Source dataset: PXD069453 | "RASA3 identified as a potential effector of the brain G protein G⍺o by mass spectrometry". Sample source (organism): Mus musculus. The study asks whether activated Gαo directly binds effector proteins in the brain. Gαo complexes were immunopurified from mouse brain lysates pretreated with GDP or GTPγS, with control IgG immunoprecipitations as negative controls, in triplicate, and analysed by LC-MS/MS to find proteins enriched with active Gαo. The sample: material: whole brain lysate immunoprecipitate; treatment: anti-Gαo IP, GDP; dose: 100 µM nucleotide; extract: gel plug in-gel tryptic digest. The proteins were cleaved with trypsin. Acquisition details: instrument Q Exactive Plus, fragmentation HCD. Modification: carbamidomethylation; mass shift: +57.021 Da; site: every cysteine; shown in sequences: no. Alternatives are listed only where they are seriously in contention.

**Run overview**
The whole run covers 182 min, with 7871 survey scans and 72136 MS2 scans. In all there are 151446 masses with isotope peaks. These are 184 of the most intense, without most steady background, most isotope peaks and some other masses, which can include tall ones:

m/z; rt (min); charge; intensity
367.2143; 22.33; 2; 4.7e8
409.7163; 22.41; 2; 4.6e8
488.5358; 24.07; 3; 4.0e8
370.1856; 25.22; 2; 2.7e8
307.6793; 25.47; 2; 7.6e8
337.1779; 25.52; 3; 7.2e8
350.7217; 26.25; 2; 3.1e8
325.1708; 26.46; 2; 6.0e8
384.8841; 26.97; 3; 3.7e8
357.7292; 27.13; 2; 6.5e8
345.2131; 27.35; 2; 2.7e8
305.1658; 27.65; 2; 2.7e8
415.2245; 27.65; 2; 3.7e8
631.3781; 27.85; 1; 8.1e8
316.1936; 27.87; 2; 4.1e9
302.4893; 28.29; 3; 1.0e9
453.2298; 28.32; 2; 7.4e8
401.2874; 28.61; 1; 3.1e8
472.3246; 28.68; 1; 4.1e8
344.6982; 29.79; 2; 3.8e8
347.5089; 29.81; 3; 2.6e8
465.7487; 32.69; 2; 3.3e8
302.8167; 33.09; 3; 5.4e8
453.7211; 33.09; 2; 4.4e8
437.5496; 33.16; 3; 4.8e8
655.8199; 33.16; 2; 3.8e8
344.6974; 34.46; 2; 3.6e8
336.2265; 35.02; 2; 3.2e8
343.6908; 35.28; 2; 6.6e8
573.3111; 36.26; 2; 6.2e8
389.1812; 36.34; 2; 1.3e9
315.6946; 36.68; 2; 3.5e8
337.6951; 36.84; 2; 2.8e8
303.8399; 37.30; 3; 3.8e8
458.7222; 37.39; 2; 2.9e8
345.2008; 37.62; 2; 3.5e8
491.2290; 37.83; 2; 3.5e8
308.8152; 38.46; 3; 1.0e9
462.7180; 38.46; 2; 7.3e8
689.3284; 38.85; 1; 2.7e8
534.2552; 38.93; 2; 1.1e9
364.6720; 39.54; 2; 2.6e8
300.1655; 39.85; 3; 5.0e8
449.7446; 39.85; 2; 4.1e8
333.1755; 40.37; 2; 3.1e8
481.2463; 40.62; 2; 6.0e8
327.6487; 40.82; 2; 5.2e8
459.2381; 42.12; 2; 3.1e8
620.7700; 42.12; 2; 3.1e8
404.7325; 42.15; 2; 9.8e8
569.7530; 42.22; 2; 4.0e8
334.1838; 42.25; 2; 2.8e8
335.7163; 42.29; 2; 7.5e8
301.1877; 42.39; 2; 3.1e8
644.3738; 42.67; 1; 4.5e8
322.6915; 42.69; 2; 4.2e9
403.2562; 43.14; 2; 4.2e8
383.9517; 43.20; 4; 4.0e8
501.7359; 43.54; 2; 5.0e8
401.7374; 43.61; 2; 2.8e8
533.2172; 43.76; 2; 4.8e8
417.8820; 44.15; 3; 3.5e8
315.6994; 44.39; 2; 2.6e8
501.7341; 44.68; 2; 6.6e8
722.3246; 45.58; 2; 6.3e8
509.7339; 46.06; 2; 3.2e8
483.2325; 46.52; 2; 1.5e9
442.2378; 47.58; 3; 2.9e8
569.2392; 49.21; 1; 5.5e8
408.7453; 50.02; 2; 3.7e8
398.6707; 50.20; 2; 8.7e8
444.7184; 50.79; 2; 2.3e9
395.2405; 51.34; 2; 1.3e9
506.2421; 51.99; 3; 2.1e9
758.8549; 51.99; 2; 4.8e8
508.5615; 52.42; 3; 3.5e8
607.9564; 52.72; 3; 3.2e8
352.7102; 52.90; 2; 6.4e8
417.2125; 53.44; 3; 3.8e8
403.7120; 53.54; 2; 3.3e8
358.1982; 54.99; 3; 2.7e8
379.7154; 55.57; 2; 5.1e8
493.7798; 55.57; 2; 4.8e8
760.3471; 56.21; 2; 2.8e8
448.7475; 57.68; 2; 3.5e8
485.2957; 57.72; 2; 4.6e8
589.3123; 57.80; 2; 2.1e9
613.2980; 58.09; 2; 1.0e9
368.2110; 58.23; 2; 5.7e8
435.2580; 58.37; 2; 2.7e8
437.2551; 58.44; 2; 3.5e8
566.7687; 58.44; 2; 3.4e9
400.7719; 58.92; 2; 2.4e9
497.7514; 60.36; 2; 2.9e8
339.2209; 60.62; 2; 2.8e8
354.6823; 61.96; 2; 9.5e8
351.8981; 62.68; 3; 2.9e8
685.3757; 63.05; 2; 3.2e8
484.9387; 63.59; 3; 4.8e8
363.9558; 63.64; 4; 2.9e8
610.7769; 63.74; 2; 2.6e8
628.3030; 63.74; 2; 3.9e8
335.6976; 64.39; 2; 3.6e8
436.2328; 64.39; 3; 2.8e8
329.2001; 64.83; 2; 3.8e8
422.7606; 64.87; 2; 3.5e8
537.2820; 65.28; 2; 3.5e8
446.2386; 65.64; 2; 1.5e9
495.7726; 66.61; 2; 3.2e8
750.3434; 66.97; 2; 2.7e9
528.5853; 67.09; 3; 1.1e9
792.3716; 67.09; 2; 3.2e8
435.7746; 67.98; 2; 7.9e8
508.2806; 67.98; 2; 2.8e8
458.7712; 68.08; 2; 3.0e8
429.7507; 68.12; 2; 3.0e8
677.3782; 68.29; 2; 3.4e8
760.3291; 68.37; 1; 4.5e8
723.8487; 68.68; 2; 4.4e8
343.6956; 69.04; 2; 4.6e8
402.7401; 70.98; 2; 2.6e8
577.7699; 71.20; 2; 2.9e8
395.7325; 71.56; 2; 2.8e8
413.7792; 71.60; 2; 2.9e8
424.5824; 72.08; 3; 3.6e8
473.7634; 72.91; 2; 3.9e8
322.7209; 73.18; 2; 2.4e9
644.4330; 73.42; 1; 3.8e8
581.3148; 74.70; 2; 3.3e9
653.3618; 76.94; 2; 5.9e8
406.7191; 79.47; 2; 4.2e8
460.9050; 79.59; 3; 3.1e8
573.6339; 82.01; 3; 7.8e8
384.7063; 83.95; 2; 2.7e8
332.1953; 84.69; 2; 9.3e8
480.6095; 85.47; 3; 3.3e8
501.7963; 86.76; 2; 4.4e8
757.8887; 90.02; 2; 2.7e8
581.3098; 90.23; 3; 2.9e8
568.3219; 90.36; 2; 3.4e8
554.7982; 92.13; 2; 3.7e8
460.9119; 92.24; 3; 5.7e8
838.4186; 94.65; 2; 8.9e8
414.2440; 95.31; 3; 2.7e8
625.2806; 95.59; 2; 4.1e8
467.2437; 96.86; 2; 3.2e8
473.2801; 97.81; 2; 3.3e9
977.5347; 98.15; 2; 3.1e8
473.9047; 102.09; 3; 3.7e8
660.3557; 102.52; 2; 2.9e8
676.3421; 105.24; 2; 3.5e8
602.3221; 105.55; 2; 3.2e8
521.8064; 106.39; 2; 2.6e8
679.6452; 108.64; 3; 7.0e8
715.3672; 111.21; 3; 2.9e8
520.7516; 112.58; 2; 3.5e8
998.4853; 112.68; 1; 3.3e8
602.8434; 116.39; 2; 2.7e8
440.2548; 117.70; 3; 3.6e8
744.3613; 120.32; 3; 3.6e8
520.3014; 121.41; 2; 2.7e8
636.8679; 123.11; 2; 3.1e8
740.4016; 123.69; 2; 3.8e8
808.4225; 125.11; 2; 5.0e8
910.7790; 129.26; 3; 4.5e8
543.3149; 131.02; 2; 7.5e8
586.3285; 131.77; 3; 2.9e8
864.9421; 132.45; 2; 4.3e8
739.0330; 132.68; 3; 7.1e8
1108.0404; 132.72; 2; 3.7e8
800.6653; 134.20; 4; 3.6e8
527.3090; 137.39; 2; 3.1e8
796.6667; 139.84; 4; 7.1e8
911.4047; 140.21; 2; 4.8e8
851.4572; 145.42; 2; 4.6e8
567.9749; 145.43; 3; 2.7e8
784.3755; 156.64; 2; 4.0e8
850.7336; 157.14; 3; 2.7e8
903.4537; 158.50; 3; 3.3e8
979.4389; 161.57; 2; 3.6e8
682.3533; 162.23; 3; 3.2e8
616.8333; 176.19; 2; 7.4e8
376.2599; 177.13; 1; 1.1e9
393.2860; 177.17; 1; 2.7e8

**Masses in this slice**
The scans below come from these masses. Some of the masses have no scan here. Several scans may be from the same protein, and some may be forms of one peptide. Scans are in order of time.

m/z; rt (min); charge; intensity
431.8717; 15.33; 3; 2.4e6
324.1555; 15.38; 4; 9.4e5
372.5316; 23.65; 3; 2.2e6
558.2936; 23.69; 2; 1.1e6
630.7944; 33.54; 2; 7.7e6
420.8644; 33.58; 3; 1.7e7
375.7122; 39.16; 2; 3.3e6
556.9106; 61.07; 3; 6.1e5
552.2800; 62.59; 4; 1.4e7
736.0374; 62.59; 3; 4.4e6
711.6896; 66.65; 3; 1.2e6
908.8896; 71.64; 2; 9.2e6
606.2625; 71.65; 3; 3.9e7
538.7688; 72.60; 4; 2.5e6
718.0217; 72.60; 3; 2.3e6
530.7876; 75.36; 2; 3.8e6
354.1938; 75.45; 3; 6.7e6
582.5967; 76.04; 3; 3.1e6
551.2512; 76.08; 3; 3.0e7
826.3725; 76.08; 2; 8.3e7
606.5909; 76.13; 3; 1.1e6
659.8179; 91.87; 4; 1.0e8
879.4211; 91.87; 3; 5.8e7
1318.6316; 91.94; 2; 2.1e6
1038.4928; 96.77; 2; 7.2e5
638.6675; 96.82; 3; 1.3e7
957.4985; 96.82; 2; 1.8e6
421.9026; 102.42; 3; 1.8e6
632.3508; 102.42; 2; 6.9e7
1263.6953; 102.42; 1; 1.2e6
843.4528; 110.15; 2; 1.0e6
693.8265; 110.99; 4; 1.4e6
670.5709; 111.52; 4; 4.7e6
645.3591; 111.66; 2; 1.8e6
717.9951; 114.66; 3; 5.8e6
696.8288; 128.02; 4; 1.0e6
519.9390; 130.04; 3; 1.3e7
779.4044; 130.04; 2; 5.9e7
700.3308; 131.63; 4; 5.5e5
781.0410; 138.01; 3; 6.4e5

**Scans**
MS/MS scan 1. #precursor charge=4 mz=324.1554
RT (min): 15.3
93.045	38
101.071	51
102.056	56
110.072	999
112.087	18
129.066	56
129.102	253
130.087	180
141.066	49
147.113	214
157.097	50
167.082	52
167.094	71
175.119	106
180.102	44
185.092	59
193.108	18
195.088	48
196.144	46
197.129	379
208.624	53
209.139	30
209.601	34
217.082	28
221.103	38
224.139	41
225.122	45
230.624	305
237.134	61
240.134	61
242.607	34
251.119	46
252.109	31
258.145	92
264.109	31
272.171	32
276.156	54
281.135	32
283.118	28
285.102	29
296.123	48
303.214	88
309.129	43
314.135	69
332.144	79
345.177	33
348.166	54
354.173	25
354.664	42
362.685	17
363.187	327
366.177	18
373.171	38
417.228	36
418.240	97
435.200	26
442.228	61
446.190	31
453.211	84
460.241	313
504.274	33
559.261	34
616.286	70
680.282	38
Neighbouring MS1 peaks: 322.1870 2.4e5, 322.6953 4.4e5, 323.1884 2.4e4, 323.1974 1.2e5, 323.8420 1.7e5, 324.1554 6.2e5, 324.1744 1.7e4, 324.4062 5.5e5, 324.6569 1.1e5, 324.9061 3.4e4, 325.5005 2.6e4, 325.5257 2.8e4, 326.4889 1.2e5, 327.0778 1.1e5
ID: QLM(+15.99)HNGHPSEK, near certain
Source protein: Spectrin beta chain, non-erythrocytic 1 (Sptbn1, Q62261)
Peak labels:
* 101.071 = a1+
* 102.056 = imm(E)
* 110.072 = imm(H)
* 129.102 = y1-H2O+
* 130.087 = y1-NH3+
* 147.113 = y1+
* 157.097 = int PS-CO
* 167.082 = int PS-H2O
* 167.094 = int GH-CO
* 185.092 = int PS
* 195.088 = int GH
* 217.082 = int SE
* 224.139 = b2-H2O+
* 225.122 = b2-NH3+
* 230.624 = y4++
* 252.109 = int HN
* 258.145 = y2-H2O+
* 276.156 = y2+
* 285.102 = int M(+15.99)H
* 296.123 = int PSE-H2O
* 309.129 = int HNG
* 314.135 = int PSE
* 345.177 = y3-H2O+
* 363.187 = y3+
* 442.228 = y4-H2O+
* 446.190 = int HNGH
* 453.211 = y8++
* 460.241 = y4+
* 680.282 = b6-NH3+

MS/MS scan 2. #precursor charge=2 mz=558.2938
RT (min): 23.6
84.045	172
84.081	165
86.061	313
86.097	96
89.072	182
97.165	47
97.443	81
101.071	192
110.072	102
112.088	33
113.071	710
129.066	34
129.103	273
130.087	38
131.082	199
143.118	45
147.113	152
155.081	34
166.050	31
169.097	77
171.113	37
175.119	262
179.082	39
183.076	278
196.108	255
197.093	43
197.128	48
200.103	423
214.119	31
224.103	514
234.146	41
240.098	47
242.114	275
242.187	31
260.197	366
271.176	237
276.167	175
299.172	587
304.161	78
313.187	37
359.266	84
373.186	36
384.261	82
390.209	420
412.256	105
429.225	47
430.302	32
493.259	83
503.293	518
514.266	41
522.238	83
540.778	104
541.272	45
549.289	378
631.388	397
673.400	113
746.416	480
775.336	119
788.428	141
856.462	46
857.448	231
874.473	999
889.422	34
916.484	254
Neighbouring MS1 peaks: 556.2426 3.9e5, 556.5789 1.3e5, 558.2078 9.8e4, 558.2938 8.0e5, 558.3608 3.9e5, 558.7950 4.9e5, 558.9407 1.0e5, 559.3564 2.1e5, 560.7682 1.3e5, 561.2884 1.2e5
ID: (+42.01)-AQQDKLNTR, very likely
Source protein: Spectrin beta chain, non-erythrocytic 1 (Sptbn1, Q62261)
Peak labels:
* 84.045 = imm(Q-NH3)
* 84.081 = imm(K-NH3)
* 86.061 = a1+
* 86.097 = imm(L/I)
* 101.071 = imm(Q)
* 112.088 = imm(R-NH3)
* 175.119 = y1+
* 214.119 = a2+
* 224.103 = b2-H2O+
* 242.114 = b2+
* 242.187 = int KL
* 276.167 = y2+
* 373.186 = y3-NH3+
* 390.209 = y3+
* 429.225 = y7-NH3++
* 493.259 = y8-NH3++
* 503.293 = y4+
* 549.289 = p-H2O++
* 631.388 = y5+
* 746.416 = y6+
* 856.462 = y7-H2O+
* 857.448 = y7-NH3+
* 874.473 = y7+

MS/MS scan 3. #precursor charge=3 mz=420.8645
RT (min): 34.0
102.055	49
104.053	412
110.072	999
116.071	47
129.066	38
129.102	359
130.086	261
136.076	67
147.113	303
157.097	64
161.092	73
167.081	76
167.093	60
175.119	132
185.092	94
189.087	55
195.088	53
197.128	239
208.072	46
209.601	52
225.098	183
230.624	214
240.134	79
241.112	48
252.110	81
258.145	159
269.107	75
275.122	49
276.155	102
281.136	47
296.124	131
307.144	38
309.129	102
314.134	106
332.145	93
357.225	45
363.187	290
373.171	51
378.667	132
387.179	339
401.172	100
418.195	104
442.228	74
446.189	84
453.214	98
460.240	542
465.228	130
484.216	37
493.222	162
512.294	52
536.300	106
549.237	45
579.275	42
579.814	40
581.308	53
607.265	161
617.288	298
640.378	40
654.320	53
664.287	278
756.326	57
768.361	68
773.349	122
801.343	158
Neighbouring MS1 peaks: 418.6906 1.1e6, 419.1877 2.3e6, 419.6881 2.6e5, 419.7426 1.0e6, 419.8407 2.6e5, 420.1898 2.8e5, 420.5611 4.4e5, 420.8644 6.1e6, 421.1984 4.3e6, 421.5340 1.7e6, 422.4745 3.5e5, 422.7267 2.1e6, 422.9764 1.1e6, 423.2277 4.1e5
Relative to scan 1, the neutral mass is about 33.02 Da lighter. Recurring here: scan 1's y1+, y2+, y3+, y4+, y4++ and y8++.
ID: (-17.03)-QLMHNGHPSEK, near certain
Source protein: Spectrin beta chain, non-erythrocytic 1 (Sptbn1, Q62261)
Peak labels:
* 102.055 = imm(E)
* 104.053 = imm(M)
* 110.072 = imm(H)
* 129.102 = y1-H2O+
* 130.086 = y1-NH3+
* 147.113 = y1+
* 157.097 = int PS-CO
* 167.081 = int PS-H2O
* 167.093 = int GH-CO
* 185.092 = int PS
* 195.088 = int GH
* 197.128 = a2+
* 230.624 = y4++
* 241.112 = int MH-CO
* 252.110 = int HN
* 258.145 = y2-H2O+
* 269.107 = int MH
* 276.155 = y2+
* 296.124 = int PSE-H2O
* 309.129 = int HNG
* 314.134 = int PSE
* 363.187 = y3+
* 401.172 = b7++
* 442.228 = y4-H2O+
* 446.189 = int HNGH
* 453.214 = y8++
* 460.240 = y4+
* 465.228 = a4+
* 484.216 = b9-H2O++
* 493.222 = b4+
* 607.265 = b5+
* 654.320 = y6+
* 664.287 = b6+
* 768.361 = y7+
* 773.349 = a7+
* 801.343 = b7+

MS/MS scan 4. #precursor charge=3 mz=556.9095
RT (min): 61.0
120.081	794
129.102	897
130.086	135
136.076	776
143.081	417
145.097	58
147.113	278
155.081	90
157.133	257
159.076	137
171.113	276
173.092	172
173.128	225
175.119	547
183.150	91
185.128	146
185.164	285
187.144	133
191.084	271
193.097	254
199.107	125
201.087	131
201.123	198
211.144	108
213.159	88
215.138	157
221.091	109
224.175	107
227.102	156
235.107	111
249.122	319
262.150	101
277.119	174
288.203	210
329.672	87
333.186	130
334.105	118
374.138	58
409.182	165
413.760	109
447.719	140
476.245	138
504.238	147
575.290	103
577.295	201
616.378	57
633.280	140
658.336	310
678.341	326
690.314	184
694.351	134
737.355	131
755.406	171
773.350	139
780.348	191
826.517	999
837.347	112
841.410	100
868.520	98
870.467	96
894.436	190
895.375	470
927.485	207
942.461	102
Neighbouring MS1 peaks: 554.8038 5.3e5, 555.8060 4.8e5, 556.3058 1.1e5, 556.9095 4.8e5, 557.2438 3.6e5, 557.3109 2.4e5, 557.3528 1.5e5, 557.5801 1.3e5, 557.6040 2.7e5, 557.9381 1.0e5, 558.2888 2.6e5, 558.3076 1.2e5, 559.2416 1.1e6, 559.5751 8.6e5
ID: FESLEPEM(+15.99)N(+0.98)NQASR, likely
Source protein: Spectrin beta chain, non-erythrocytic 1 (Sptbn1, Q62261), if the peptide is right
Peak labels:
* 120.081 = imm(F)
* 175.119 = y1+
* 249.122 = a2+
* 262.150 = y2+
* 277.119 = b2+
* 333.186 = y3+
* 575.290 = y5+
* 690.314 = y6+
* 773.350 = y7-CH4SO+
* 837.347 = y7+

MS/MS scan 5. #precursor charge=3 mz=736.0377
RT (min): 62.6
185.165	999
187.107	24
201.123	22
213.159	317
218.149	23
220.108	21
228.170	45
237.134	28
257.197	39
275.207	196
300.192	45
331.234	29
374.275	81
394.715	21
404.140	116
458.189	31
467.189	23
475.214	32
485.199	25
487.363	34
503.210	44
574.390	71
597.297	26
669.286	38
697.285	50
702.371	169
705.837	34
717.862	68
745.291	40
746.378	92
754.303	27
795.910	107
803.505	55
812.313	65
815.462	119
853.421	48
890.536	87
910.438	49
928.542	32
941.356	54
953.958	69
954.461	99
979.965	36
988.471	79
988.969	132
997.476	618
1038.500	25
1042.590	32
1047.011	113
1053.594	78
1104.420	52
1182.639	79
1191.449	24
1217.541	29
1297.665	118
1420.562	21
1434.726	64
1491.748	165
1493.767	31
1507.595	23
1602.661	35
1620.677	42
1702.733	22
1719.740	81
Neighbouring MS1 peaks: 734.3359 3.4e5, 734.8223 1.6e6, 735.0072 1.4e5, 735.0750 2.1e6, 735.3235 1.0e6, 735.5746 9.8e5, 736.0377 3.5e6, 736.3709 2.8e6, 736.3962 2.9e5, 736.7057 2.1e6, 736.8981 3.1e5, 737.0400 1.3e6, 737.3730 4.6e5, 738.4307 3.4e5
ID: IVSSNDVGHDEYSTQSLVKK, near certain
Source protein: Spectrin beta chain, non-erythrocytic 1 (Sptbn1, Q62261)
Peak labels:
* 185.165 = a2+
* 187.107 = int VS
* 201.123 = int SL
* 213.159 = b2+
* 228.170 = int VK
* 257.197 = y2-H2O+
* 275.207 = y2+
* 300.192 = b3+
* 374.275 = y3+
* 404.140 = int SSND
* 487.363 = y4+
* 574.390 = y5+
* 717.862 = y12++
* 746.378 = y13++
* 795.910 = y14++
* 803.505 = y7+
* 853.421 = y15++
* 890.536 = y8+
* 910.438 = y16++
* 953.958 = y17++
* 954.461 = y17++ isotope
* 988.471 = y18-H2O++
* 988.969 = y18-NH3++
* 997.476 = y18++
* 1038.500 = y19-NH3++
* 1047.011 = y19++
* 1053.594 = y9+
* 1182.639 = y10+
* 1297.665 = y11+
* 1434.726 = y12+
* 1491.748 = y13+
* 1702.733 = b16-NH3+
* 1719.740 = b16+

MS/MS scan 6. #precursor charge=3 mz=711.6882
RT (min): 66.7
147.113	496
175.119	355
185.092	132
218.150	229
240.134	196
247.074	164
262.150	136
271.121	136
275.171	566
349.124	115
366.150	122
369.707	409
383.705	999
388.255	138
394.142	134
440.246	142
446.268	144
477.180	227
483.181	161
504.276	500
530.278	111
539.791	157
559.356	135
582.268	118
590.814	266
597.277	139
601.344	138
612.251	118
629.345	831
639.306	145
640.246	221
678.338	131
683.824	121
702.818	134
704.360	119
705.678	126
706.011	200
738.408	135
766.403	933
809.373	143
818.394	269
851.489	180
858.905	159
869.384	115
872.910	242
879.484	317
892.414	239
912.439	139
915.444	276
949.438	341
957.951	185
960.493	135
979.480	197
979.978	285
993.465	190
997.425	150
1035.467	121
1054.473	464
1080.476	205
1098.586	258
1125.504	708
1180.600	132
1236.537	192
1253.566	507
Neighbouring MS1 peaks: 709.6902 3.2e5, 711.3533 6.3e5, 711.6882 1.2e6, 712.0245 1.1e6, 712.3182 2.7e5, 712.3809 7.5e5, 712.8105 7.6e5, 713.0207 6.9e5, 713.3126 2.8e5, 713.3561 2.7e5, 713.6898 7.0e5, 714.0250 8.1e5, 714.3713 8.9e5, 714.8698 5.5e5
ID: no reliable match

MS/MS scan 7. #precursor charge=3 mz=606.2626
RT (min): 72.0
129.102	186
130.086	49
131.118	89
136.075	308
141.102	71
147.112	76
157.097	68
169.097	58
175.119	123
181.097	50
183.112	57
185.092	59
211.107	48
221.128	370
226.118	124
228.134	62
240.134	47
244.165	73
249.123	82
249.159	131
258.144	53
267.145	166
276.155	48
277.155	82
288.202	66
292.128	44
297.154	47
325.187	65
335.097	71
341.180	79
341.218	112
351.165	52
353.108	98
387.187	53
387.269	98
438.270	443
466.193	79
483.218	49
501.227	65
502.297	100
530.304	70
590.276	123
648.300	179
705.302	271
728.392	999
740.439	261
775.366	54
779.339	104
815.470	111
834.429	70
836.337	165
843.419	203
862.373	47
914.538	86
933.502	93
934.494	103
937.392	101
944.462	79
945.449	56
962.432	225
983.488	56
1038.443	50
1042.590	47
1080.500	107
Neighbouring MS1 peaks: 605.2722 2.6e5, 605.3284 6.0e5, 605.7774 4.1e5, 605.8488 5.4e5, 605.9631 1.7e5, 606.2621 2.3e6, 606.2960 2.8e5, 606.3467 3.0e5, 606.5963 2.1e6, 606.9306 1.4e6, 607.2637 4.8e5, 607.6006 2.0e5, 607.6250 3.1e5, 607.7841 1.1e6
ID: KQEDFMTTMDANEEK, near certain
Source protein: Spectrin beta chain, non-erythrocytic 1 (Sptbn1, Q62261)
Peak labels:
* 129.102 = y1-H2O+
* 130.086 = y1-NH3+
* 147.112 = y1+
* 185.092 = b3-NH3++
* 240.134 = b2-NH3+
* 258.144 = y2-H2O+
* 276.155 = y2+
* 387.187 = y3-H2O+
* 483.218 = b4-H2O+
* 501.227 = b4+
* 590.276 = y5+
* 648.300 = b5+
* 705.302 = y6+
* 779.339 = b6+
* 836.337 = y7+
* 862.373 = b7-H2O+
* 937.392 = y8+
* 1038.443 = y9+
Probable second peptide in the scan: APQVYTIPPPK (2+, m/z 605.85): b2+ 169.097, y2+ 244.165, b3+ 297.154, y3+ 341.218, y4+ 438.270, y7+ 815.470, y8+ 914.538, y9+ 1042.590

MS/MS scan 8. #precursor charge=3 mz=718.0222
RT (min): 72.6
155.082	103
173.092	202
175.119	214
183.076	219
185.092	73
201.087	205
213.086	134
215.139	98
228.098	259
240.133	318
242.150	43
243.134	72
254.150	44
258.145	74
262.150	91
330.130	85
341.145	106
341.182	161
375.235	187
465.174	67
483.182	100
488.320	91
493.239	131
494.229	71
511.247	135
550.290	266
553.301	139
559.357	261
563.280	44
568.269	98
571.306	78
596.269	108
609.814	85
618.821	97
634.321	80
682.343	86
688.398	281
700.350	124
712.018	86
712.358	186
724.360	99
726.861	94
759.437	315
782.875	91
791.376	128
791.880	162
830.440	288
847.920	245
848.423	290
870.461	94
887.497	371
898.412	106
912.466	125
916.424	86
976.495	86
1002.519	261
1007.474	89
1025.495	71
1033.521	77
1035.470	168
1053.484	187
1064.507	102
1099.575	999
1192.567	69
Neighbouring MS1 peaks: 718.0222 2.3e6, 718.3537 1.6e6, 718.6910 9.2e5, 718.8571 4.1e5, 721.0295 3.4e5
ID: EAEKLESEHPDQAQ(+0.98)AILSR, near certain
Source protein: Spectrin beta chain, non-erythrocytic 1 (Sptbn1, Q62261)
Peak labels:
* 173.092 = a2+
* 175.119 = y1+
* 183.076 = b2-H2O+
* 185.092 = int PD-CO
* 201.087 = b2+
* 213.086 = int PD
* 215.139 = int LE-CO
* 240.133 = int EK-H2O
* 243.134 = int LE
* 258.145 = int EK
* 262.150 = y2+
* 330.130 = b3+
* 341.145 = int PDQ
* 375.235 = y3+
* 483.182 = int ESEH
* 488.320 = y4+
* 550.290 = y10++
* 553.301 = b5-H2O+
* 559.357 = y5+
* 571.306 = b5+
* 609.814 = y11-H2O++
* 618.821 = y11++
* 682.343 = b6-H2O+
* 688.398 = y6+
* 700.350 = b6+
* 712.018 = p-H2O+++
* 712.358 = p-H2O+++ isotope
* 726.861 = y13++
* 759.437 = y7+
* 791.376 = y14++
* 791.880 = y14++ isotope
* 847.920 = y15++
* 848.423 = y15++ isotope
* 870.461 = y8-NH3+
* 887.497 = y8+
* 898.412 = b8-H2O+
* 916.424 = b8+
* 976.495 = y17++
* 1002.519 = y9+
* 1025.495 = a9+
* 1035.470 = b9-H2O+
* 1053.484 = b9+
* 1099.575 = y10+

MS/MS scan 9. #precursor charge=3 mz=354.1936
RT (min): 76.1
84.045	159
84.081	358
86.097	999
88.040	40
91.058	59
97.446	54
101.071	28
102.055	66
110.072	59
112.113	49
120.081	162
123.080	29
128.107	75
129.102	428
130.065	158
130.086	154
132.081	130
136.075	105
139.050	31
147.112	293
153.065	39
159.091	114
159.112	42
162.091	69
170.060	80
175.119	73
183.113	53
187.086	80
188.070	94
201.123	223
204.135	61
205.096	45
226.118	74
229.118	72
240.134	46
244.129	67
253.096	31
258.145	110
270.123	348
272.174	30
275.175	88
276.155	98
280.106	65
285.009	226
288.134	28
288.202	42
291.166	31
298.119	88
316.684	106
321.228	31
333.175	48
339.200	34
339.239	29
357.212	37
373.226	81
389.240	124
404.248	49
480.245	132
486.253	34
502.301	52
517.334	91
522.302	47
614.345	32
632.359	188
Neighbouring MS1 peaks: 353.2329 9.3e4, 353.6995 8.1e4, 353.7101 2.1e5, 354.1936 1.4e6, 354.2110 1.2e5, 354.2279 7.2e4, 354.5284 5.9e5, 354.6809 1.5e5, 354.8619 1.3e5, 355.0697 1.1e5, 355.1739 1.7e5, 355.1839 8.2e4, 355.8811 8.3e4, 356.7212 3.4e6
ID: EWLDKIEK, near certain
Source protein: Spectrin beta chain, non-erythrocytic 1 (Sptbn1, Q62261)
Peak labels:
* 84.045 = imm(E-H2O)
* 84.081 = imm(K-NH3)
* 86.097 = imm(L/I)
* 88.040 = imm(D)
* 102.055 = a1+
* 129.102 = y1-H2O+
* 130.086 = y1-NH3+
* 147.112 = y1+
* 159.091 = imm(W)
* 258.145 = y2-H2O+
* 276.155 = y2+
* 288.134 = a2+
* 298.119 = b2-H2O+
* 316.684 = y5++
* 357.212 = int LDK
* 373.226 = y6++
* 389.240 = y3+
* 486.253 = int DKIE
* 517.334 = y4+
* 614.345 = y5-H2O+
* 632.359 = y5+

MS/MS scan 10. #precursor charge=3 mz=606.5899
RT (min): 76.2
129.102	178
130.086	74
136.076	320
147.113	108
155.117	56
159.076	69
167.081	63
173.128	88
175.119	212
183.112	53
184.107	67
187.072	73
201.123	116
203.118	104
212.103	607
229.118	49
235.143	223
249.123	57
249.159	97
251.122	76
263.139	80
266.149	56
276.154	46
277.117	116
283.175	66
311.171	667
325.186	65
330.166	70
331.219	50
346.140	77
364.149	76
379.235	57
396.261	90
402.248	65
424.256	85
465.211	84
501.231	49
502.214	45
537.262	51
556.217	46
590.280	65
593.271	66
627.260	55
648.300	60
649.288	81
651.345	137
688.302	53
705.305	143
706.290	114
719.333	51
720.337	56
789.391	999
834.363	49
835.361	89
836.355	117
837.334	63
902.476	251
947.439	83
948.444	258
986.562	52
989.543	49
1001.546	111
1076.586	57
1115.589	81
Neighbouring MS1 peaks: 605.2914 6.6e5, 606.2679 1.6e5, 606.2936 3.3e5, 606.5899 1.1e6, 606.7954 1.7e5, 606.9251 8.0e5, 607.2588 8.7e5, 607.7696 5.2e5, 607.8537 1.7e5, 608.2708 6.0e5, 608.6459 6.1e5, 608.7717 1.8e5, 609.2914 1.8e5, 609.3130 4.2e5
ID: KQ(+0.98)EDFMTTMDANEEK, toss-up; alternatively KQEDFMTTMDANEEK via the M+1 peak, long shot
Either deamidation, or the instrument picked a heavier isotope.
Source protein: Spectrin beta chain, non-erythrocytic 1 (Sptbn1, Q62261), if the peptide is right
Peak labels (best match):
* 129.102 = y1-H2O+
* 130.086 = y1-NH3+
* 147.113 = y1+
* 251.122 = y4-H2O++
* 276.154 = y2+
* 501.231 = y4-H2O+
* 502.214 = b4+
* 590.280 = y5+
* 649.288 = b5+
* 705.305 = y6+
* 836.355 = y7+

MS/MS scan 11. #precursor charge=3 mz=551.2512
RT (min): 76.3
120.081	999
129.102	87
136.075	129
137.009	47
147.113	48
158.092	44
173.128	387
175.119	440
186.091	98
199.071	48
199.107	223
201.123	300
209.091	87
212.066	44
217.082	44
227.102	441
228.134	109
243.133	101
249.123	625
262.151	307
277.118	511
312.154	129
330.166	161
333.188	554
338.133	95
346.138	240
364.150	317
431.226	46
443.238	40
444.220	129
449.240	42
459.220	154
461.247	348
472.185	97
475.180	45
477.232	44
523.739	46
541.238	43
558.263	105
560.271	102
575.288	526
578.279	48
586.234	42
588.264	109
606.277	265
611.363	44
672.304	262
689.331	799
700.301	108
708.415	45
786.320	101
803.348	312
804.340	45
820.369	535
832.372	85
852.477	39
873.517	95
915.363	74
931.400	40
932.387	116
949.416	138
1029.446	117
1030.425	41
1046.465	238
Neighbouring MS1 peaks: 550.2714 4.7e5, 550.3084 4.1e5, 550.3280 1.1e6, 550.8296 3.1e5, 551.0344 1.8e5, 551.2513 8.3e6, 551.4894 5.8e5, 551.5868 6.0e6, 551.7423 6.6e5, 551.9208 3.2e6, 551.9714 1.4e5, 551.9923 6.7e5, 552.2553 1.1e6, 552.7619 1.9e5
ID: FESLEPEMNNQASR, near certain
Source protein: Spectrin beta chain, non-erythrocytic 1 (Sptbn1, Q62261)
Peak labels:
* 120.081 = imm(F)
* 158.092 = y1-NH3+
* 173.128 = int SL-CO
* 175.119 = y1+
* 199.071 = int ES-H2O
* 199.107 = int EP-CO
* 201.123 = int SL
* 209.091 = int EP-H2O
* 217.082 = int ES
* 227.102 = int EP
* 243.133 = int LE
* 249.123 = a2+
* 262.151 = y2+
* 277.118 = b2+
* 312.154 = int ESL-H2O
* 330.166 = int ESL
* 333.188 = y3+
* 346.138 = b3-H2O+
* 364.150 = b3+
* 443.238 = y4-H2O+
* 444.220 = y4-NH3+
* 449.240 = a4+
* 459.220 = b4-H2O+
* 461.247 = y4+
* 472.185 = int PEMN
* 477.232 = b4+
* 523.739 = y9++
* 558.263 = y5-NH3+
* 575.288 = y5+
* 578.279 = a5+
* 588.264 = y10++
* 606.277 = b5+
* 672.304 = y6-NH3+
* 689.331 = y6+
* 803.348 = y7-NH3+
* 820.369 = y7+
* 832.372 = b7+
* 931.400 = y8-H2O+
* 932.387 = y8-NH3+
* 949.416 = y8+
* 1029.446 = y9-NH3+
* 1046.465 = y9+

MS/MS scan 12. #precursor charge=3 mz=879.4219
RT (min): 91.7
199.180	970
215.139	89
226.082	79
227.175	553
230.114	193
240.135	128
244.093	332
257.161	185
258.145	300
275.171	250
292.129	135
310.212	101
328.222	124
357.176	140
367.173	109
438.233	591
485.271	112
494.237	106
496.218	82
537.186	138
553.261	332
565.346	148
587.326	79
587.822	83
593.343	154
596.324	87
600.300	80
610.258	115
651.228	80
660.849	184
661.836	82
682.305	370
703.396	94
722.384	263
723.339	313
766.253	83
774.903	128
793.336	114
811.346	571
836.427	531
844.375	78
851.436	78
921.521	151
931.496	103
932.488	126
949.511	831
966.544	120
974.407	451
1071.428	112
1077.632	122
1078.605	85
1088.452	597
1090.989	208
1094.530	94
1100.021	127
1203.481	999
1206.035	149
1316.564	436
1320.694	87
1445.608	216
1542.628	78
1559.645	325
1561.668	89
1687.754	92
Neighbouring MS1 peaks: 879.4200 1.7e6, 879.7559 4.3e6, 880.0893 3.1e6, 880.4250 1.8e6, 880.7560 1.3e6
ID: LLTQHENIKNEIDNYEEDYQK, near certain
Source protein: Spectrin beta chain, non-erythrocytic 1 (Sptbn1, Q62261)
Peak labels:
* 199.180 = a2+
* 215.139 = int LT
* 226.082 = int EN-H2O
* 227.175 = b2+
* 230.114 = int TQ
* 244.093 = int EN
* 257.161 = y2-H2O+
* 258.145 = y2-NH3+
* 275.171 = y2+
* 292.129 = int YQ
* 310.212 = b3-H2O+
* 328.222 = b3+
* 357.176 = int ENI
* 367.173 = int TQH
* 438.233 = y3+
* 485.271 = int ENIK
* 494.237 = int HENI
* 496.218 = int TQHE
* 537.186 = int YEED
* 553.261 = y4+
* 565.346 = a5+
* 587.326 = b10-H2O++
* 587.822 = b10-H2O++ isotope
* 593.343 = b5+
* 596.324 = b10++
* 660.849 = b11++
* 682.305 = y5+
* 722.384 = b6+
* 774.903 = b13++
* 793.336 = y6-H2O+
* 811.346 = y6+
* 836.427 = b7+
* 844.375 = y13++
* 921.521 = a8+
* 931.496 = b8-H2O+
* 932.488 = b8-NH3+
* 949.511 = b8+
* 974.407 = y7+
* 1071.428 = y8-NH3+
* 1088.452 = y8+
* 1090.989 = y17++
* 1100.021 = b18++
* 1203.481 = y9+
* 1316.564 = y10+
* 1320.694 = b11+
* 1445.608 = y11+
* 1542.628 = y12-NH3+
* 1559.645 = y12+
* 1687.754 = y13+

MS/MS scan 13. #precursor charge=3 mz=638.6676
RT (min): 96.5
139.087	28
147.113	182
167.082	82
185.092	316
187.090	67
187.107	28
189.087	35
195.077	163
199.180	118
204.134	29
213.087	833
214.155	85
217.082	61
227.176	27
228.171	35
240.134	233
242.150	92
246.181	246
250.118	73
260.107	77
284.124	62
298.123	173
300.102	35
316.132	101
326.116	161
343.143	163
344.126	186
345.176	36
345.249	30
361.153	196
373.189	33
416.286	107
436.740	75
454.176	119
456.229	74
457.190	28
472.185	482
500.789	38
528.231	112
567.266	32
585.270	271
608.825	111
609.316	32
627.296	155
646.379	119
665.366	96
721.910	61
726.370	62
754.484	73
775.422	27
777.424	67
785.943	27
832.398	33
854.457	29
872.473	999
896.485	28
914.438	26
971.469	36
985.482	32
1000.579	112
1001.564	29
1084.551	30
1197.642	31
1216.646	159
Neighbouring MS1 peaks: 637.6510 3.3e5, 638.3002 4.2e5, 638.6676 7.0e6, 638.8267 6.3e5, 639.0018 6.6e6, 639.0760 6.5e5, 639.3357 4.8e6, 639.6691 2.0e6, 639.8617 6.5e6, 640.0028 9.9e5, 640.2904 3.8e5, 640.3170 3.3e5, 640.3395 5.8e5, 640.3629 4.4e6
ID: (+26.02)-EGMQLISEKPETEAVVK, very likely
Source protein: Spectrin beta chain, non-erythrocytic 1 (Sptbn1, Q62261)
Peak labels:
* 147.113 = y1+
* 185.092 = a2+
* 189.087 = int SE-CO
* 195.077 = b2-H2O+
* 199.180 = int LI-CO
* 213.087 = b2+
* 214.155 = int QL-CO
* 217.082 = int SE
* 227.176 = int LI
* 228.171 = y2-H2O+
* 242.150 = int QL
* 246.181 = y2+
* 260.107 = int MQ
* 316.132 = a3+
* 326.116 = b3-H2O+
* 344.126 = b3+
* 345.176 = int SEK
* 345.249 = y3+
* 373.189 = int MQL
* 416.286 = y4+
* 436.740 = y8++
* 454.176 = b4-H2O+
* 457.190 = int PETE
* 472.185 = b4+
* 500.789 = y9++
* 528.231 = int PETEA
* 567.266 = b5-H2O+
* 585.270 = b5+
* 608.825 = y11++
* 627.296 = int PETEAV
* 646.379 = y6+
* 665.366 = y12++
* 721.910 = y13++
* 775.422 = y7+
* 777.424 = y14-NH3++
* 785.943 = y14++
* 854.457 = y8-H2O+
* 872.473 = y8+
* 914.438 = b8+
* 1000.579 = y9+
* 1216.646 = y11+

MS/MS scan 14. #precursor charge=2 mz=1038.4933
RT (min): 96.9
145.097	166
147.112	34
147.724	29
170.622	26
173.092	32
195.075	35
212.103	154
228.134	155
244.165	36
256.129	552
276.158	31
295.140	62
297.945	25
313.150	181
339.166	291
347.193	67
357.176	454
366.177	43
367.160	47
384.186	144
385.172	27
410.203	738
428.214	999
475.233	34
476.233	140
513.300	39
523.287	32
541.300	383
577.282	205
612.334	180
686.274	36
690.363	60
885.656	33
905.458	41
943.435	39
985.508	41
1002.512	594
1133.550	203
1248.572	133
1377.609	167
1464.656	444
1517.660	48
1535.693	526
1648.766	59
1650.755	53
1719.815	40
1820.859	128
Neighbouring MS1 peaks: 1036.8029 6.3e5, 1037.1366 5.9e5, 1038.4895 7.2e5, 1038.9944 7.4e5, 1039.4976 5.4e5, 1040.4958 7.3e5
ID: (+26.02)-TQTAIASEDMPNTLTEAEK, likely
Source protein: Spectrin beta chain, non-erythrocytic 1 (Sptbn1, Q62261), if the peptide is right
Peak labels:
* 145.097 = int TA-CO
* 147.112 = y1+
* 173.092 = int TA
* 212.103 = int PN
* 228.134 = a2+
* 256.129 = b2+
* 276.158 = y2+
* 295.140 = int PNT-H2O
* 313.150 = int PNT
* 339.166 = b3-H2O+
* 347.193 = y3+
* 357.176 = b3+
* 410.203 = b4-H2O+
* 428.214 = b4+
* 476.233 = y4+
* 513.300 = a5+
* 523.287 = b5-H2O+
* 541.300 = b5+
* 577.282 = y5+
* 612.334 = b6+
* 690.363 = y6+
* 905.458 = y8+
* 943.435 = b9+
* 1002.512 = y9+
* 1133.550 = y10+
* 1248.572 = y11+
* 1377.609 = y12+
* 1464.656 = y13+
* 1517.660 = y14-H2O+
* 1535.693 = y14+
* 1648.766 = y15+
* 1719.815 = y16+
* 1820.859 = y17+

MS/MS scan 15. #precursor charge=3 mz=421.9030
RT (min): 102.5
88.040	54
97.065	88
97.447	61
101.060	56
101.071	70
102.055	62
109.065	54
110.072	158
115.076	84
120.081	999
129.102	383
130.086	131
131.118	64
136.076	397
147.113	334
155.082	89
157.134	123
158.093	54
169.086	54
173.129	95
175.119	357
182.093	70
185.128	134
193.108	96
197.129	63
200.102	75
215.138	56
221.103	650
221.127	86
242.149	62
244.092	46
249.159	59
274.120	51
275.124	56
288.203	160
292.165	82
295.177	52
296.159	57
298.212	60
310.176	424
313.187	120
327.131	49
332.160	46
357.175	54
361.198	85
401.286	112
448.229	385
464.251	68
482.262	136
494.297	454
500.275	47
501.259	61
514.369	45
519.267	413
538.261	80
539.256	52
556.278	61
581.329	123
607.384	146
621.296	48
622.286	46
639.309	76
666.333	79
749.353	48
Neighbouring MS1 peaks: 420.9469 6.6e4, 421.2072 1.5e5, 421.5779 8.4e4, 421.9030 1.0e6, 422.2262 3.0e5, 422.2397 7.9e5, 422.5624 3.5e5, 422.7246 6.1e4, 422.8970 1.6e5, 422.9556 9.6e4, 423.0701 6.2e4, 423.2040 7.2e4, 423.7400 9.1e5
ID: QALQDTLALYK, near certain
Source protein: Spectrin beta chain, non-erythrocytic 1 (Sptbn1, Q62261)
Peak labels:
* 88.040 = imm(D)
* 101.071 = a1+
* 129.102 = y1-H2O+
* 130.086 = y1-NH3+
* 136.076 = imm(Y)
* 147.113 = y1+
* 182.093 = b2-H2O+
* 200.102 = b2+
* 292.165 = y2-H2O+
* 295.177 = b3-H2O+
* 296.159 = b3-NH3+
* 298.212 = int LAL
* 310.176 = y2+
* 313.187 = b3+
* 357.175 = int LQD
* 494.297 = y4+
* 538.261 = b5-H2O+
* 556.278 = b5+
* 607.384 = y5+
* 639.309 = b6-H2O+

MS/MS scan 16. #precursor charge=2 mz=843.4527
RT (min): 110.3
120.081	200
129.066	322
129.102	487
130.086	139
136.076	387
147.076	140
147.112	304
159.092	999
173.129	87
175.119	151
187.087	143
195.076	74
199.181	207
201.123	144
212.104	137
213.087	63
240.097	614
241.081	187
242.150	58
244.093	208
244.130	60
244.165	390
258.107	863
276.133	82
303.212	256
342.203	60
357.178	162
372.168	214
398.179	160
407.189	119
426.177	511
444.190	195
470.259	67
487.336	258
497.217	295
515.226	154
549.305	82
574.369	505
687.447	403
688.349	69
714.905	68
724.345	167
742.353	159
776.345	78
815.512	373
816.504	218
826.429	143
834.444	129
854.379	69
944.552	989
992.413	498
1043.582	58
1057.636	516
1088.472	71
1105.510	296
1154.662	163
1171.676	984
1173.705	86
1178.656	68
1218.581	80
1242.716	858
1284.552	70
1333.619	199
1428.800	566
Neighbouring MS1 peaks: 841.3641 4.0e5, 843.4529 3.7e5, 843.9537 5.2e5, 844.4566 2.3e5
ID: EQWANLEQLSAIRK, near certain
Source protein: Spectrin beta chain, non-erythrocytic 1 (Sptbn1, Q62261)
Peak labels:
* 129.102 = y1-H2O+
* 130.086 = y1-NH3+
* 147.112 = y1+
* 159.092 = imm(W)
* 173.129 = int LS-CO
* 201.123 = int LS
* 240.097 = b2-H2O+
* 241.081 = b2-NH3+
* 242.150 = int QL
* 258.107 = b2+
* 303.212 = y2+
* 357.178 = int NLE
* 372.168 = int WAN
* 426.177 = b3-H2O+
* 444.190 = b3+
* 487.336 = y4+
* 497.217 = b4-H2O+
* 515.226 = b4+
* 574.369 = y5+
* 687.447 = y6+
* 714.905 = y12++
* 724.345 = b6-H2O+
* 742.353 = b6+
* 815.512 = y7+
* 834.444 = p-H2O++
* 854.379 = b7-NH3+
* 944.552 = y8+
* 1057.636 = y9+
* 1154.662 = y10-NH3+
* 1171.676 = y10+
* 1242.716 = y11+
* 1428.800 = y12+

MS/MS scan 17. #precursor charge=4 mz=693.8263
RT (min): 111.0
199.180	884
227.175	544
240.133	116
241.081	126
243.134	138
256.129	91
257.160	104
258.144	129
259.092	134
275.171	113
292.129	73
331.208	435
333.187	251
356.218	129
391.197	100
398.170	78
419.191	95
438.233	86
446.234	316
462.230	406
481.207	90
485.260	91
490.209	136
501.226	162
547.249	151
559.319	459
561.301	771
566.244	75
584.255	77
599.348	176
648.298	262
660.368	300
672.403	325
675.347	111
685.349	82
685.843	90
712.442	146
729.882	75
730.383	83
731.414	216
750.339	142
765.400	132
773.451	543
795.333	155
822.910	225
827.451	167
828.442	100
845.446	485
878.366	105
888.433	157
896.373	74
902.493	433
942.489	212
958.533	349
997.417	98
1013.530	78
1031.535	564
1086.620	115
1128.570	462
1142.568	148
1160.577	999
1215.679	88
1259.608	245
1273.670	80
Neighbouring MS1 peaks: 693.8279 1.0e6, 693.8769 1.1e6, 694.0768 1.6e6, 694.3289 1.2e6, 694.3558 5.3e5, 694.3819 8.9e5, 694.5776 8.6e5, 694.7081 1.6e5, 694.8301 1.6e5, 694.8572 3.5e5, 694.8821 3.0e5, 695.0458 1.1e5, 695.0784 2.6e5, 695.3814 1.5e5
ID: KQEDFM(+15.99)TTMDANEEKINAVVETGR, near certain
Source protein: Spectrin beta chain, non-erythrocytic 1 (Sptbn1, Q62261)
Peak labels:
* 240.133 = b2-NH3+
* 257.160 = b2+
* 333.187 = y3+
* 398.170 = b6++
* 462.230 = y4+
* 490.209 = b8-H2O++
* 501.226 = b4+
* 561.301 = y5+
* 648.298 = b5+
* 660.368 = y6+
* 729.882 = y13++
* 730.383 = y13++ isotope
* 731.414 = y7+
* 765.400 = y14++
* 795.333 = b6+
* 822.910 = y15++
* 845.446 = y8+
* 878.366 = b7-H2O+
* 888.433 = y16++
* 896.373 = b7+
* 958.533 = y9+
* 997.417 = b8+
* 1086.620 = y10+
* 1215.679 = y11+

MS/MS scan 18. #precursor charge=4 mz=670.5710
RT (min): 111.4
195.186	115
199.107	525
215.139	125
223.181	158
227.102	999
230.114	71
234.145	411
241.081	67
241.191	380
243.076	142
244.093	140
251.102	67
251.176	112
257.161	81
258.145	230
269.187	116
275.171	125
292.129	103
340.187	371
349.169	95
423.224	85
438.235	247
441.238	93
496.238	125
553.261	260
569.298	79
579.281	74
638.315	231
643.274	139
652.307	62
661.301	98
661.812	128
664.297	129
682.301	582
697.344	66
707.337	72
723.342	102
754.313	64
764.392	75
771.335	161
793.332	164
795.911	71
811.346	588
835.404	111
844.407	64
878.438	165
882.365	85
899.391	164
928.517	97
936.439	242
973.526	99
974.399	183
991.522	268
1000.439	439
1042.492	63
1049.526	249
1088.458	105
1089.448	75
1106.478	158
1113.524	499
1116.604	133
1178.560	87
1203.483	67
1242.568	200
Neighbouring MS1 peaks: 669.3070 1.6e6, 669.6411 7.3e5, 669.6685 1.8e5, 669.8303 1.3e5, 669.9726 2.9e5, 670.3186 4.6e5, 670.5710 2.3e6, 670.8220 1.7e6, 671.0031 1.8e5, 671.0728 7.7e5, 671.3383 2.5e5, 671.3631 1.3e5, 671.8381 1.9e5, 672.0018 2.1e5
ID: (+43.01)-LLTQHENIKNEIDNYEEDYQK, toss-up
Source protein: Spectrin beta chain, non-erythrocytic 1 (Sptbn1, Q62261), if the peptide is right
Peak labels:
* 257.161 = y2-H2O+
* 258.145 = y2-NH3+
* 275.171 = y2+
* 438.235 = y3+
* 553.261 = y4+
* 569.298 = b14+++
* 664.297 = y5-H2O+
* 682.301 = y5+
* 771.335 = y12-H2O++
* 793.332 = y6-H2O+
* 811.346 = y6+
* 974.399 = y7+
* 1088.458 = y8+
* 1203.483 = y9+

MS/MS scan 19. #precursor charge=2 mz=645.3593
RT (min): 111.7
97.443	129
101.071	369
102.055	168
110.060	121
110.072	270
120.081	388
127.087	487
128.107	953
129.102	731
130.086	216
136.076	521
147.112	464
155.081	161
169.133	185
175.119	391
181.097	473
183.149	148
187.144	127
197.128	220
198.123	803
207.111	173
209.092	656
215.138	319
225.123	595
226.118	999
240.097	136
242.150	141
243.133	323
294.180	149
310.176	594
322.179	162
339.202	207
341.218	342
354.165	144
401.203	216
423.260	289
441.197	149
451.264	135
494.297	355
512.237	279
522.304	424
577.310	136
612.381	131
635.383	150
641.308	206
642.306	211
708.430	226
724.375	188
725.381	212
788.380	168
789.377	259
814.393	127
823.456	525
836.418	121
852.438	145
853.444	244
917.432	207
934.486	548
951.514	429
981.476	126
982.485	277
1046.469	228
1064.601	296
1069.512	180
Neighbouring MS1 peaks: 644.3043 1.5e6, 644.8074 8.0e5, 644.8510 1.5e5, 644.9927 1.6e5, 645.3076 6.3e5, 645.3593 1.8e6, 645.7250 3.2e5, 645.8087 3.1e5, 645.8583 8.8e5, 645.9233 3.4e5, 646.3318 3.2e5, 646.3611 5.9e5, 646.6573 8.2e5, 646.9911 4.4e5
Compared with scan 15, the neutral mass is about 26.02 Da heavier. Shared peaks include that scan's y1+, y2+ and y4+. Moved by the same mass: that scan's b2+ to 226.118, b3+ to 339.202.
ID: (+26.02)-QALQDTLALYK, very likely
Source protein: Spectrin beta chain, non-erythrocytic 1 (Sptbn1, Q62261)
Peak labels:
* 101.071 = imm(Q)
* 127.087 = a1+
* 129.102 = y1-H2O+
* 130.086 = y1-NH3+
* 136.076 = imm(Y)
* 147.112 = y1+
* 155.081 = b1+
* 187.144 = int TL-CO
* 197.128 = int TL-H2O
* 198.123 = a2+
* 209.092 = b2-NH3+
* 215.138 = int TL
* 226.118 = b2+
* 242.150 = int LQ
* 310.176 = y2+
* 322.179 = b3-NH3+
* 339.202 = b3+
* 401.203 = int DTLA
* 423.260 = y3+
* 494.297 = y4+
* 708.430 = y6+
* 823.456 = y7+
* 934.486 = y8-NH3+
* 951.514 = y8+
* 1064.601 = y9+

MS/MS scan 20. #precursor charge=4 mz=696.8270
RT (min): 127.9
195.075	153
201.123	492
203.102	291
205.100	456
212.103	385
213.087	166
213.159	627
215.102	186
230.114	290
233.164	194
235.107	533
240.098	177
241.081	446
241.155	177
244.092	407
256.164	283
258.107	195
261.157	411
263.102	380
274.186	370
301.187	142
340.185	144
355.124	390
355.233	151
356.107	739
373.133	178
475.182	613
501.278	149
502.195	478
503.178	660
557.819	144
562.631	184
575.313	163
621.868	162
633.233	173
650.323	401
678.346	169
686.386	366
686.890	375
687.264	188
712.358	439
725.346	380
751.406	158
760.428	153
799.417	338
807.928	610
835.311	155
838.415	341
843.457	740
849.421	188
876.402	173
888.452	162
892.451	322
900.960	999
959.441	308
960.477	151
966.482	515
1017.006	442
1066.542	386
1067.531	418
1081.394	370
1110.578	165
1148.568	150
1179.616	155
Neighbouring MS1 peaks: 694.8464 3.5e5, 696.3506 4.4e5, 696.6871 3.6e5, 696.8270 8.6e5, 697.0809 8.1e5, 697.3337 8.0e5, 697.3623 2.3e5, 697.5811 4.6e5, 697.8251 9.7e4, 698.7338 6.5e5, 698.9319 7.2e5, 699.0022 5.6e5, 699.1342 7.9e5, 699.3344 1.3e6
ID: QEDFMTTMDANEEKINAVVETGRR, near certain
Source protein: Spectrin beta chain, non-erythrocytic 1 (Sptbn1, Q62261)
Peak labels:
* 203.102 = int TT
* 230.114 = a2+
* 235.107 = int DF-CO
* 240.098 = b2-H2O+
* 241.081 = b2-NH3+
* 244.092 = int NE
* 258.107 = b2+
* 263.102 = int DF
* 355.124 = b3-H2O+
* 356.107 = b3-NH3+
* 373.133 = b3+
* 501.278 = y9++
* 502.195 = b4-H2O+
* 503.178 = b4-NH3+
* 557.819 = y10++
* 562.631 = y15+++
* 621.868 = y11++
* 633.233 = b5-H2O+
* 678.346 = y18+++
* 686.386 = y12++
* 686.890 = y12++ isotope
* 799.417 = y14-NH3++
* 807.928 = y14++
* 843.457 = y15++
* 892.451 = y16-NH3++
* 900.960 = y16++
* 966.482 = y17++
* 1017.006 = y18++
* 1067.531 = y19++
* 1081.394 = b9-H2O+

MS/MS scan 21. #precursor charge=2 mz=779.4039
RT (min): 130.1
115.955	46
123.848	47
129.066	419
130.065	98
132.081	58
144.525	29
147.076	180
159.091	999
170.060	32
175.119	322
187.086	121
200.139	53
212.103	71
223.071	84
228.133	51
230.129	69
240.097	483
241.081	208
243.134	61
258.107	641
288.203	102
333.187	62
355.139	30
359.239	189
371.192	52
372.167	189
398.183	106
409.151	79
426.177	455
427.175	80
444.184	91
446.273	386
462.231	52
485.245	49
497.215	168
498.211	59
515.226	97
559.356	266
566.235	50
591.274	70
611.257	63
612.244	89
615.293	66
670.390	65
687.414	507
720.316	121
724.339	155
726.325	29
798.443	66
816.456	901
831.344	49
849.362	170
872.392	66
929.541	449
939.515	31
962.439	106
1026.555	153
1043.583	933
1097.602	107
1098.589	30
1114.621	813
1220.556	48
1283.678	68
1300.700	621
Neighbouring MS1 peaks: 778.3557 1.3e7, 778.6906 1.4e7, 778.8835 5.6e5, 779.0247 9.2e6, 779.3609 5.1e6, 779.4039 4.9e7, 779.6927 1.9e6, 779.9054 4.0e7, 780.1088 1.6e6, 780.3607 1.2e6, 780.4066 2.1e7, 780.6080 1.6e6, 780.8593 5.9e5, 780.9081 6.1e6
Compared with scan 16, the neutral mass is about 128.10 Da lighter. The peaks in common include scan 16's b2+, b3+ and b4+. Moved by the same mass: that scan's y2+ to 175.119 (y1+ here), y4+ to 359.239 (y3+ here), y5+ to 446.273 (y4+ here), y6+ to 559.356 (y5+ here), y7+ to 687.414 (y6+ here).
ID: EQWANLEQLSAIR, near certain
Source protein: Spectrin beta chain, non-erythrocytic 1 (Sptbn1, Q62261)
Peak labels:
* 159.091 = imm(W)
* 175.119 = y1+
* 200.139 = int NL-CO
* 228.133 = int NL
* 240.097 = b2-H2O+
* 241.081 = b2-NH3+
* 243.134 = int LE
* 258.107 = b2+
* 288.203 = y2+
* 359.239 = y3+
* 371.192 = int LEQ
* 372.167 = int WAN
* 426.177 = b3-H2O+
* 444.184 = b3+
* 446.273 = y4+
* 497.215 = b4-H2O+
* 515.226 = b4+
* 559.356 = y5+
* 611.257 = b5-H2O+
* 612.244 = b5-NH3+
* 670.390 = y6-NH3+
* 687.414 = y6+
* 724.339 = b6-H2O+
* 798.443 = y7-H2O+
* 816.456 = y7+
* 929.541 = y8+
* 1026.555 = y9-NH3+
* 1043.583 = y9+
* 1097.602 = y10-NH3+
* 1114.621 = y10+
* 1283.678 = y11-NH3+
* 1300.700 = y11+
Probable second peptide in the scan: MQQNIQELEEQLEEEESAR (3+, m/z 778.36): y3+ 333.187, y4+ 462.231, y5+ 591.274, b5+ 615.293, y6+ 720.316, y7+ 849.362, b7+ 872.392, y8+ 962.439

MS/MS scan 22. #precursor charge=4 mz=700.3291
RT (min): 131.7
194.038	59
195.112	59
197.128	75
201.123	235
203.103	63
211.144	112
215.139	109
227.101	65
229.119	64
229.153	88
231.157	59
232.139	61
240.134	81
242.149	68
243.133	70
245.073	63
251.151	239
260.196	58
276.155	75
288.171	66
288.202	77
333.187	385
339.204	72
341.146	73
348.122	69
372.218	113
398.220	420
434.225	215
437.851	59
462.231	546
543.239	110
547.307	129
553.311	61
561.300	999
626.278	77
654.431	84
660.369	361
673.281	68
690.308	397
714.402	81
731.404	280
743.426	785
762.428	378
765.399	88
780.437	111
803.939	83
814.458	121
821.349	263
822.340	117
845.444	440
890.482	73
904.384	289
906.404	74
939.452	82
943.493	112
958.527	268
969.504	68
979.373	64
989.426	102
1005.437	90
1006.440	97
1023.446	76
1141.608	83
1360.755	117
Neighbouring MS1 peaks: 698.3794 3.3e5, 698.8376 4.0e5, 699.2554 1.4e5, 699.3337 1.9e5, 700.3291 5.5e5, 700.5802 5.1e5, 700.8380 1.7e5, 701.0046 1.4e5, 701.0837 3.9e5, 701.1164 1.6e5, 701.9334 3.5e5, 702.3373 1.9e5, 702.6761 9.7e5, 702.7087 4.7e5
Relative to scan 17, the neutral mass is about 26.01 Da heavier. The peaks in common include that scan's y3+, y4+, y5+, y6+, y7+, y8+, y9+ and y14++. Moved by the same mass: that scan's b6+ to 821.349, b8+ to 1023.446.
ID: (+42.01)-KQEDFMTTMDANEEKINAVVETGR, likely
Source protein: Spectrin beta chain, non-erythrocytic 1 (Sptbn1, Q62261), if the peptide is right
Peak labels:
* 201.123 = int VE-CO
* 203.103 = int TT
* 229.119 = int VE
* 232.139 = y2+
* 333.187 = y3+
* 348.122 = int TMD
* 462.231 = y4+
* 543.239 = b4+
* 561.300 = y5+
* 660.369 = y6+
* 673.281 = b5-NH3+
* 690.308 = b5+
* 731.404 = y7+
* 765.399 = y14++
* 821.349 = b6+
* 845.444 = y8+
* 904.384 = b7-H2O+
* 958.527 = y9+
* 1005.437 = b8-H2O+
* 1006.440 = b8-H2O+ isotope
* 1023.446 = b8+

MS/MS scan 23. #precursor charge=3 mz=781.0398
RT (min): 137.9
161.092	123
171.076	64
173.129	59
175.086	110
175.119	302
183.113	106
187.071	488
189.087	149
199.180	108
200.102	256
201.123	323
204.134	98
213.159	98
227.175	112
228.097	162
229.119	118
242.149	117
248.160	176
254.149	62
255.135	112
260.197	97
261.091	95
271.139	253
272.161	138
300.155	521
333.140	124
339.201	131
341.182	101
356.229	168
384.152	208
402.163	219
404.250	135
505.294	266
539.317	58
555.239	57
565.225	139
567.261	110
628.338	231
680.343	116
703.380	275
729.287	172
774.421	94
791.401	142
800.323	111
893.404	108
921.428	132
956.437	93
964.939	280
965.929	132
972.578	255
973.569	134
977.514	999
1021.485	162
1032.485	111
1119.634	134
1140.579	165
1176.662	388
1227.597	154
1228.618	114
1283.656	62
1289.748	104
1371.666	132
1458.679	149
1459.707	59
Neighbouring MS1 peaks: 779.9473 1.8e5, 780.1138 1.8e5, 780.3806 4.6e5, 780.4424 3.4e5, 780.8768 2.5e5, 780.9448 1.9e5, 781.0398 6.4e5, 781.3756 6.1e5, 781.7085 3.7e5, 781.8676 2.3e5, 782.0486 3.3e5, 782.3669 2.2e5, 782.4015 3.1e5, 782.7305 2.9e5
ID: DALLSALSIQNYHLECNETK with a sodium ion in place of a proton (+21.982 Da) (unlocalised), toss-up
Source protein: Spectrin beta chain, non-erythrocytic 1 (Sptbn1, Q62261), if the peptide is right
Peak labels:
* 187.071 = b2+
* 248.160 = y2+
* 272.161 = a3+
* 300.155 = b3+
* 921.428 = y15++
* 956.437 = y16-NH3++
* 964.939 = y16++
* 1021.485 = y17++

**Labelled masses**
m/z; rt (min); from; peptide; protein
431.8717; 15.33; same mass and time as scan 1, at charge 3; QLM(+15.99)HNGHPSEK; Sptbn1
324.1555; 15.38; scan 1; QLM(+15.99)HNGHPSEK; Sptbn1
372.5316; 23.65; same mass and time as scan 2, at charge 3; (+42.01)-AQQDKLNTR; Sptbn1
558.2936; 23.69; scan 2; (+42.01)-AQQDKLNTR; Sptbn1
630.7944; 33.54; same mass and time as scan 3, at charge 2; (-17.03)-QLMHNGHPSEK; Sptbn1
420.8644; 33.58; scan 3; (-17.03)-QLMHNGHPSEK; Sptbn1
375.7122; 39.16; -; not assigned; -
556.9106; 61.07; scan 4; FESLEPEM(+15.99)N(+0.98)NQASR (uncertain); Sptbn1, if the peptide is right
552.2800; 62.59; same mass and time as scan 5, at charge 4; IVSSNDVGHDEYSTQSLVKK; Sptbn1
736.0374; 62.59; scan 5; IVSSNDVGHDEYSTQSLVKK; Sptbn1
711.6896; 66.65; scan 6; not assigned; -
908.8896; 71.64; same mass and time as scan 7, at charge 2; KQEDFMTTMDANEEK; Sptbn1
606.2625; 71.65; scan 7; KQEDFMTTMDANEEK; Sptbn1
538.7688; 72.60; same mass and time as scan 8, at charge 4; EAEKLESEHPDQAQ(+0.98)AILSR; Sptbn1
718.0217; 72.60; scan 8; EAEKLESEHPDQAQ(+0.98)AILSR; Sptbn1
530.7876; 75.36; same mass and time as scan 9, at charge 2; EWLDKIEK; Sptbn1
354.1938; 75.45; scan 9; EWLDKIEK; Sptbn1
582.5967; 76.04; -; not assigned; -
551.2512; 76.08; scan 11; FESLEPEMNNQASR; Sptbn1
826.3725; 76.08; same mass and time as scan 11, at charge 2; FESLEPEMNNQASR; Sptbn1
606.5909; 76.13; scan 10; KQ(+0.98)EDFMTTMDANEEK (only a guess); Sptbn1, if the peptide is right
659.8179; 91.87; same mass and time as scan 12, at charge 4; LLTQHENIKNEIDNYEEDYQK; Sptbn1
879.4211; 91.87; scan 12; LLTQHENIKNEIDNYEEDYQK; Sptbn1
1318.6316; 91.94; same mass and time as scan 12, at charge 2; LLTQHENIKNEIDNYEEDYQK; Sptbn1
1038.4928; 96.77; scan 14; (+26.02)-TQTAIASEDMPNTLTEAEK (uncertain); Sptbn1, if the peptide is right
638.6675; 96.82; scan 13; (+26.02)-EGMQLISEKPETEAVVK; Sptbn1
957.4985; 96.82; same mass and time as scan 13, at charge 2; (+26.02)-EGMQLISEKPETEAVVK; Sptbn1
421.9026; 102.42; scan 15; QALQDTLALYK; Sptbn1
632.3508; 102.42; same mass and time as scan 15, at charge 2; QALQDTLALYK; Sptbn1
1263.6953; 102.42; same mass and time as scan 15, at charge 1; QALQDTLALYK; Sptbn1
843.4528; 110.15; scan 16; EQWANLEQLSAIRK; Sptbn1
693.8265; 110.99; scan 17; KQEDFM(+15.99)TTMDANEEKINAVVETGR; Sptbn1
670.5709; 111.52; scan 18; (+43.01)-LLTQHENIKNEIDNYEEDYQK (only a guess); Sptbn1, if the peptide is right
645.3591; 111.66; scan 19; (+26.02)-QALQDTLALYK; Sptbn1
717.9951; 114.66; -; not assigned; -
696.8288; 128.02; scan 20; QEDFMTTMDANEEKINAVVETGRR; Sptbn1
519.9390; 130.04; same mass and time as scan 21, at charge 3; EQWANLEQLSAIR; Sptbn1
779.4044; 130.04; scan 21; EQWANLEQLSAIR; Sptbn1
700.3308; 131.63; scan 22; (+42.01)-KQEDFMTTMDANEEKINAVVETGR (uncertain); Sptbn1, if the peptide is right
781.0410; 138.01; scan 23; DALLSALSIQNYHLECNETK with a sodium ion in place of a proton (+21.982 Da); the site is not settled (only a guess); Sptbn1, if the peptide is right

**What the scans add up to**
- Scans 1, 2, 3, 5, 7, 8, 9, 11, 12, 13, 15, 16, 17, 19, 20 and 21: 14 peptides of Spectrin beta chain, non-erythrocytic 1 (Sptbn1, Q62261). These scans cover residues 724-737, 766-785, 843-853, 891-904, 914-924, 928-936, 1018-1036, 1100-1120, 1210-1234 and 1328-1352 of its 2363 residues. Scans 4, 10, 14, 18, 22 and 23 may belong here too.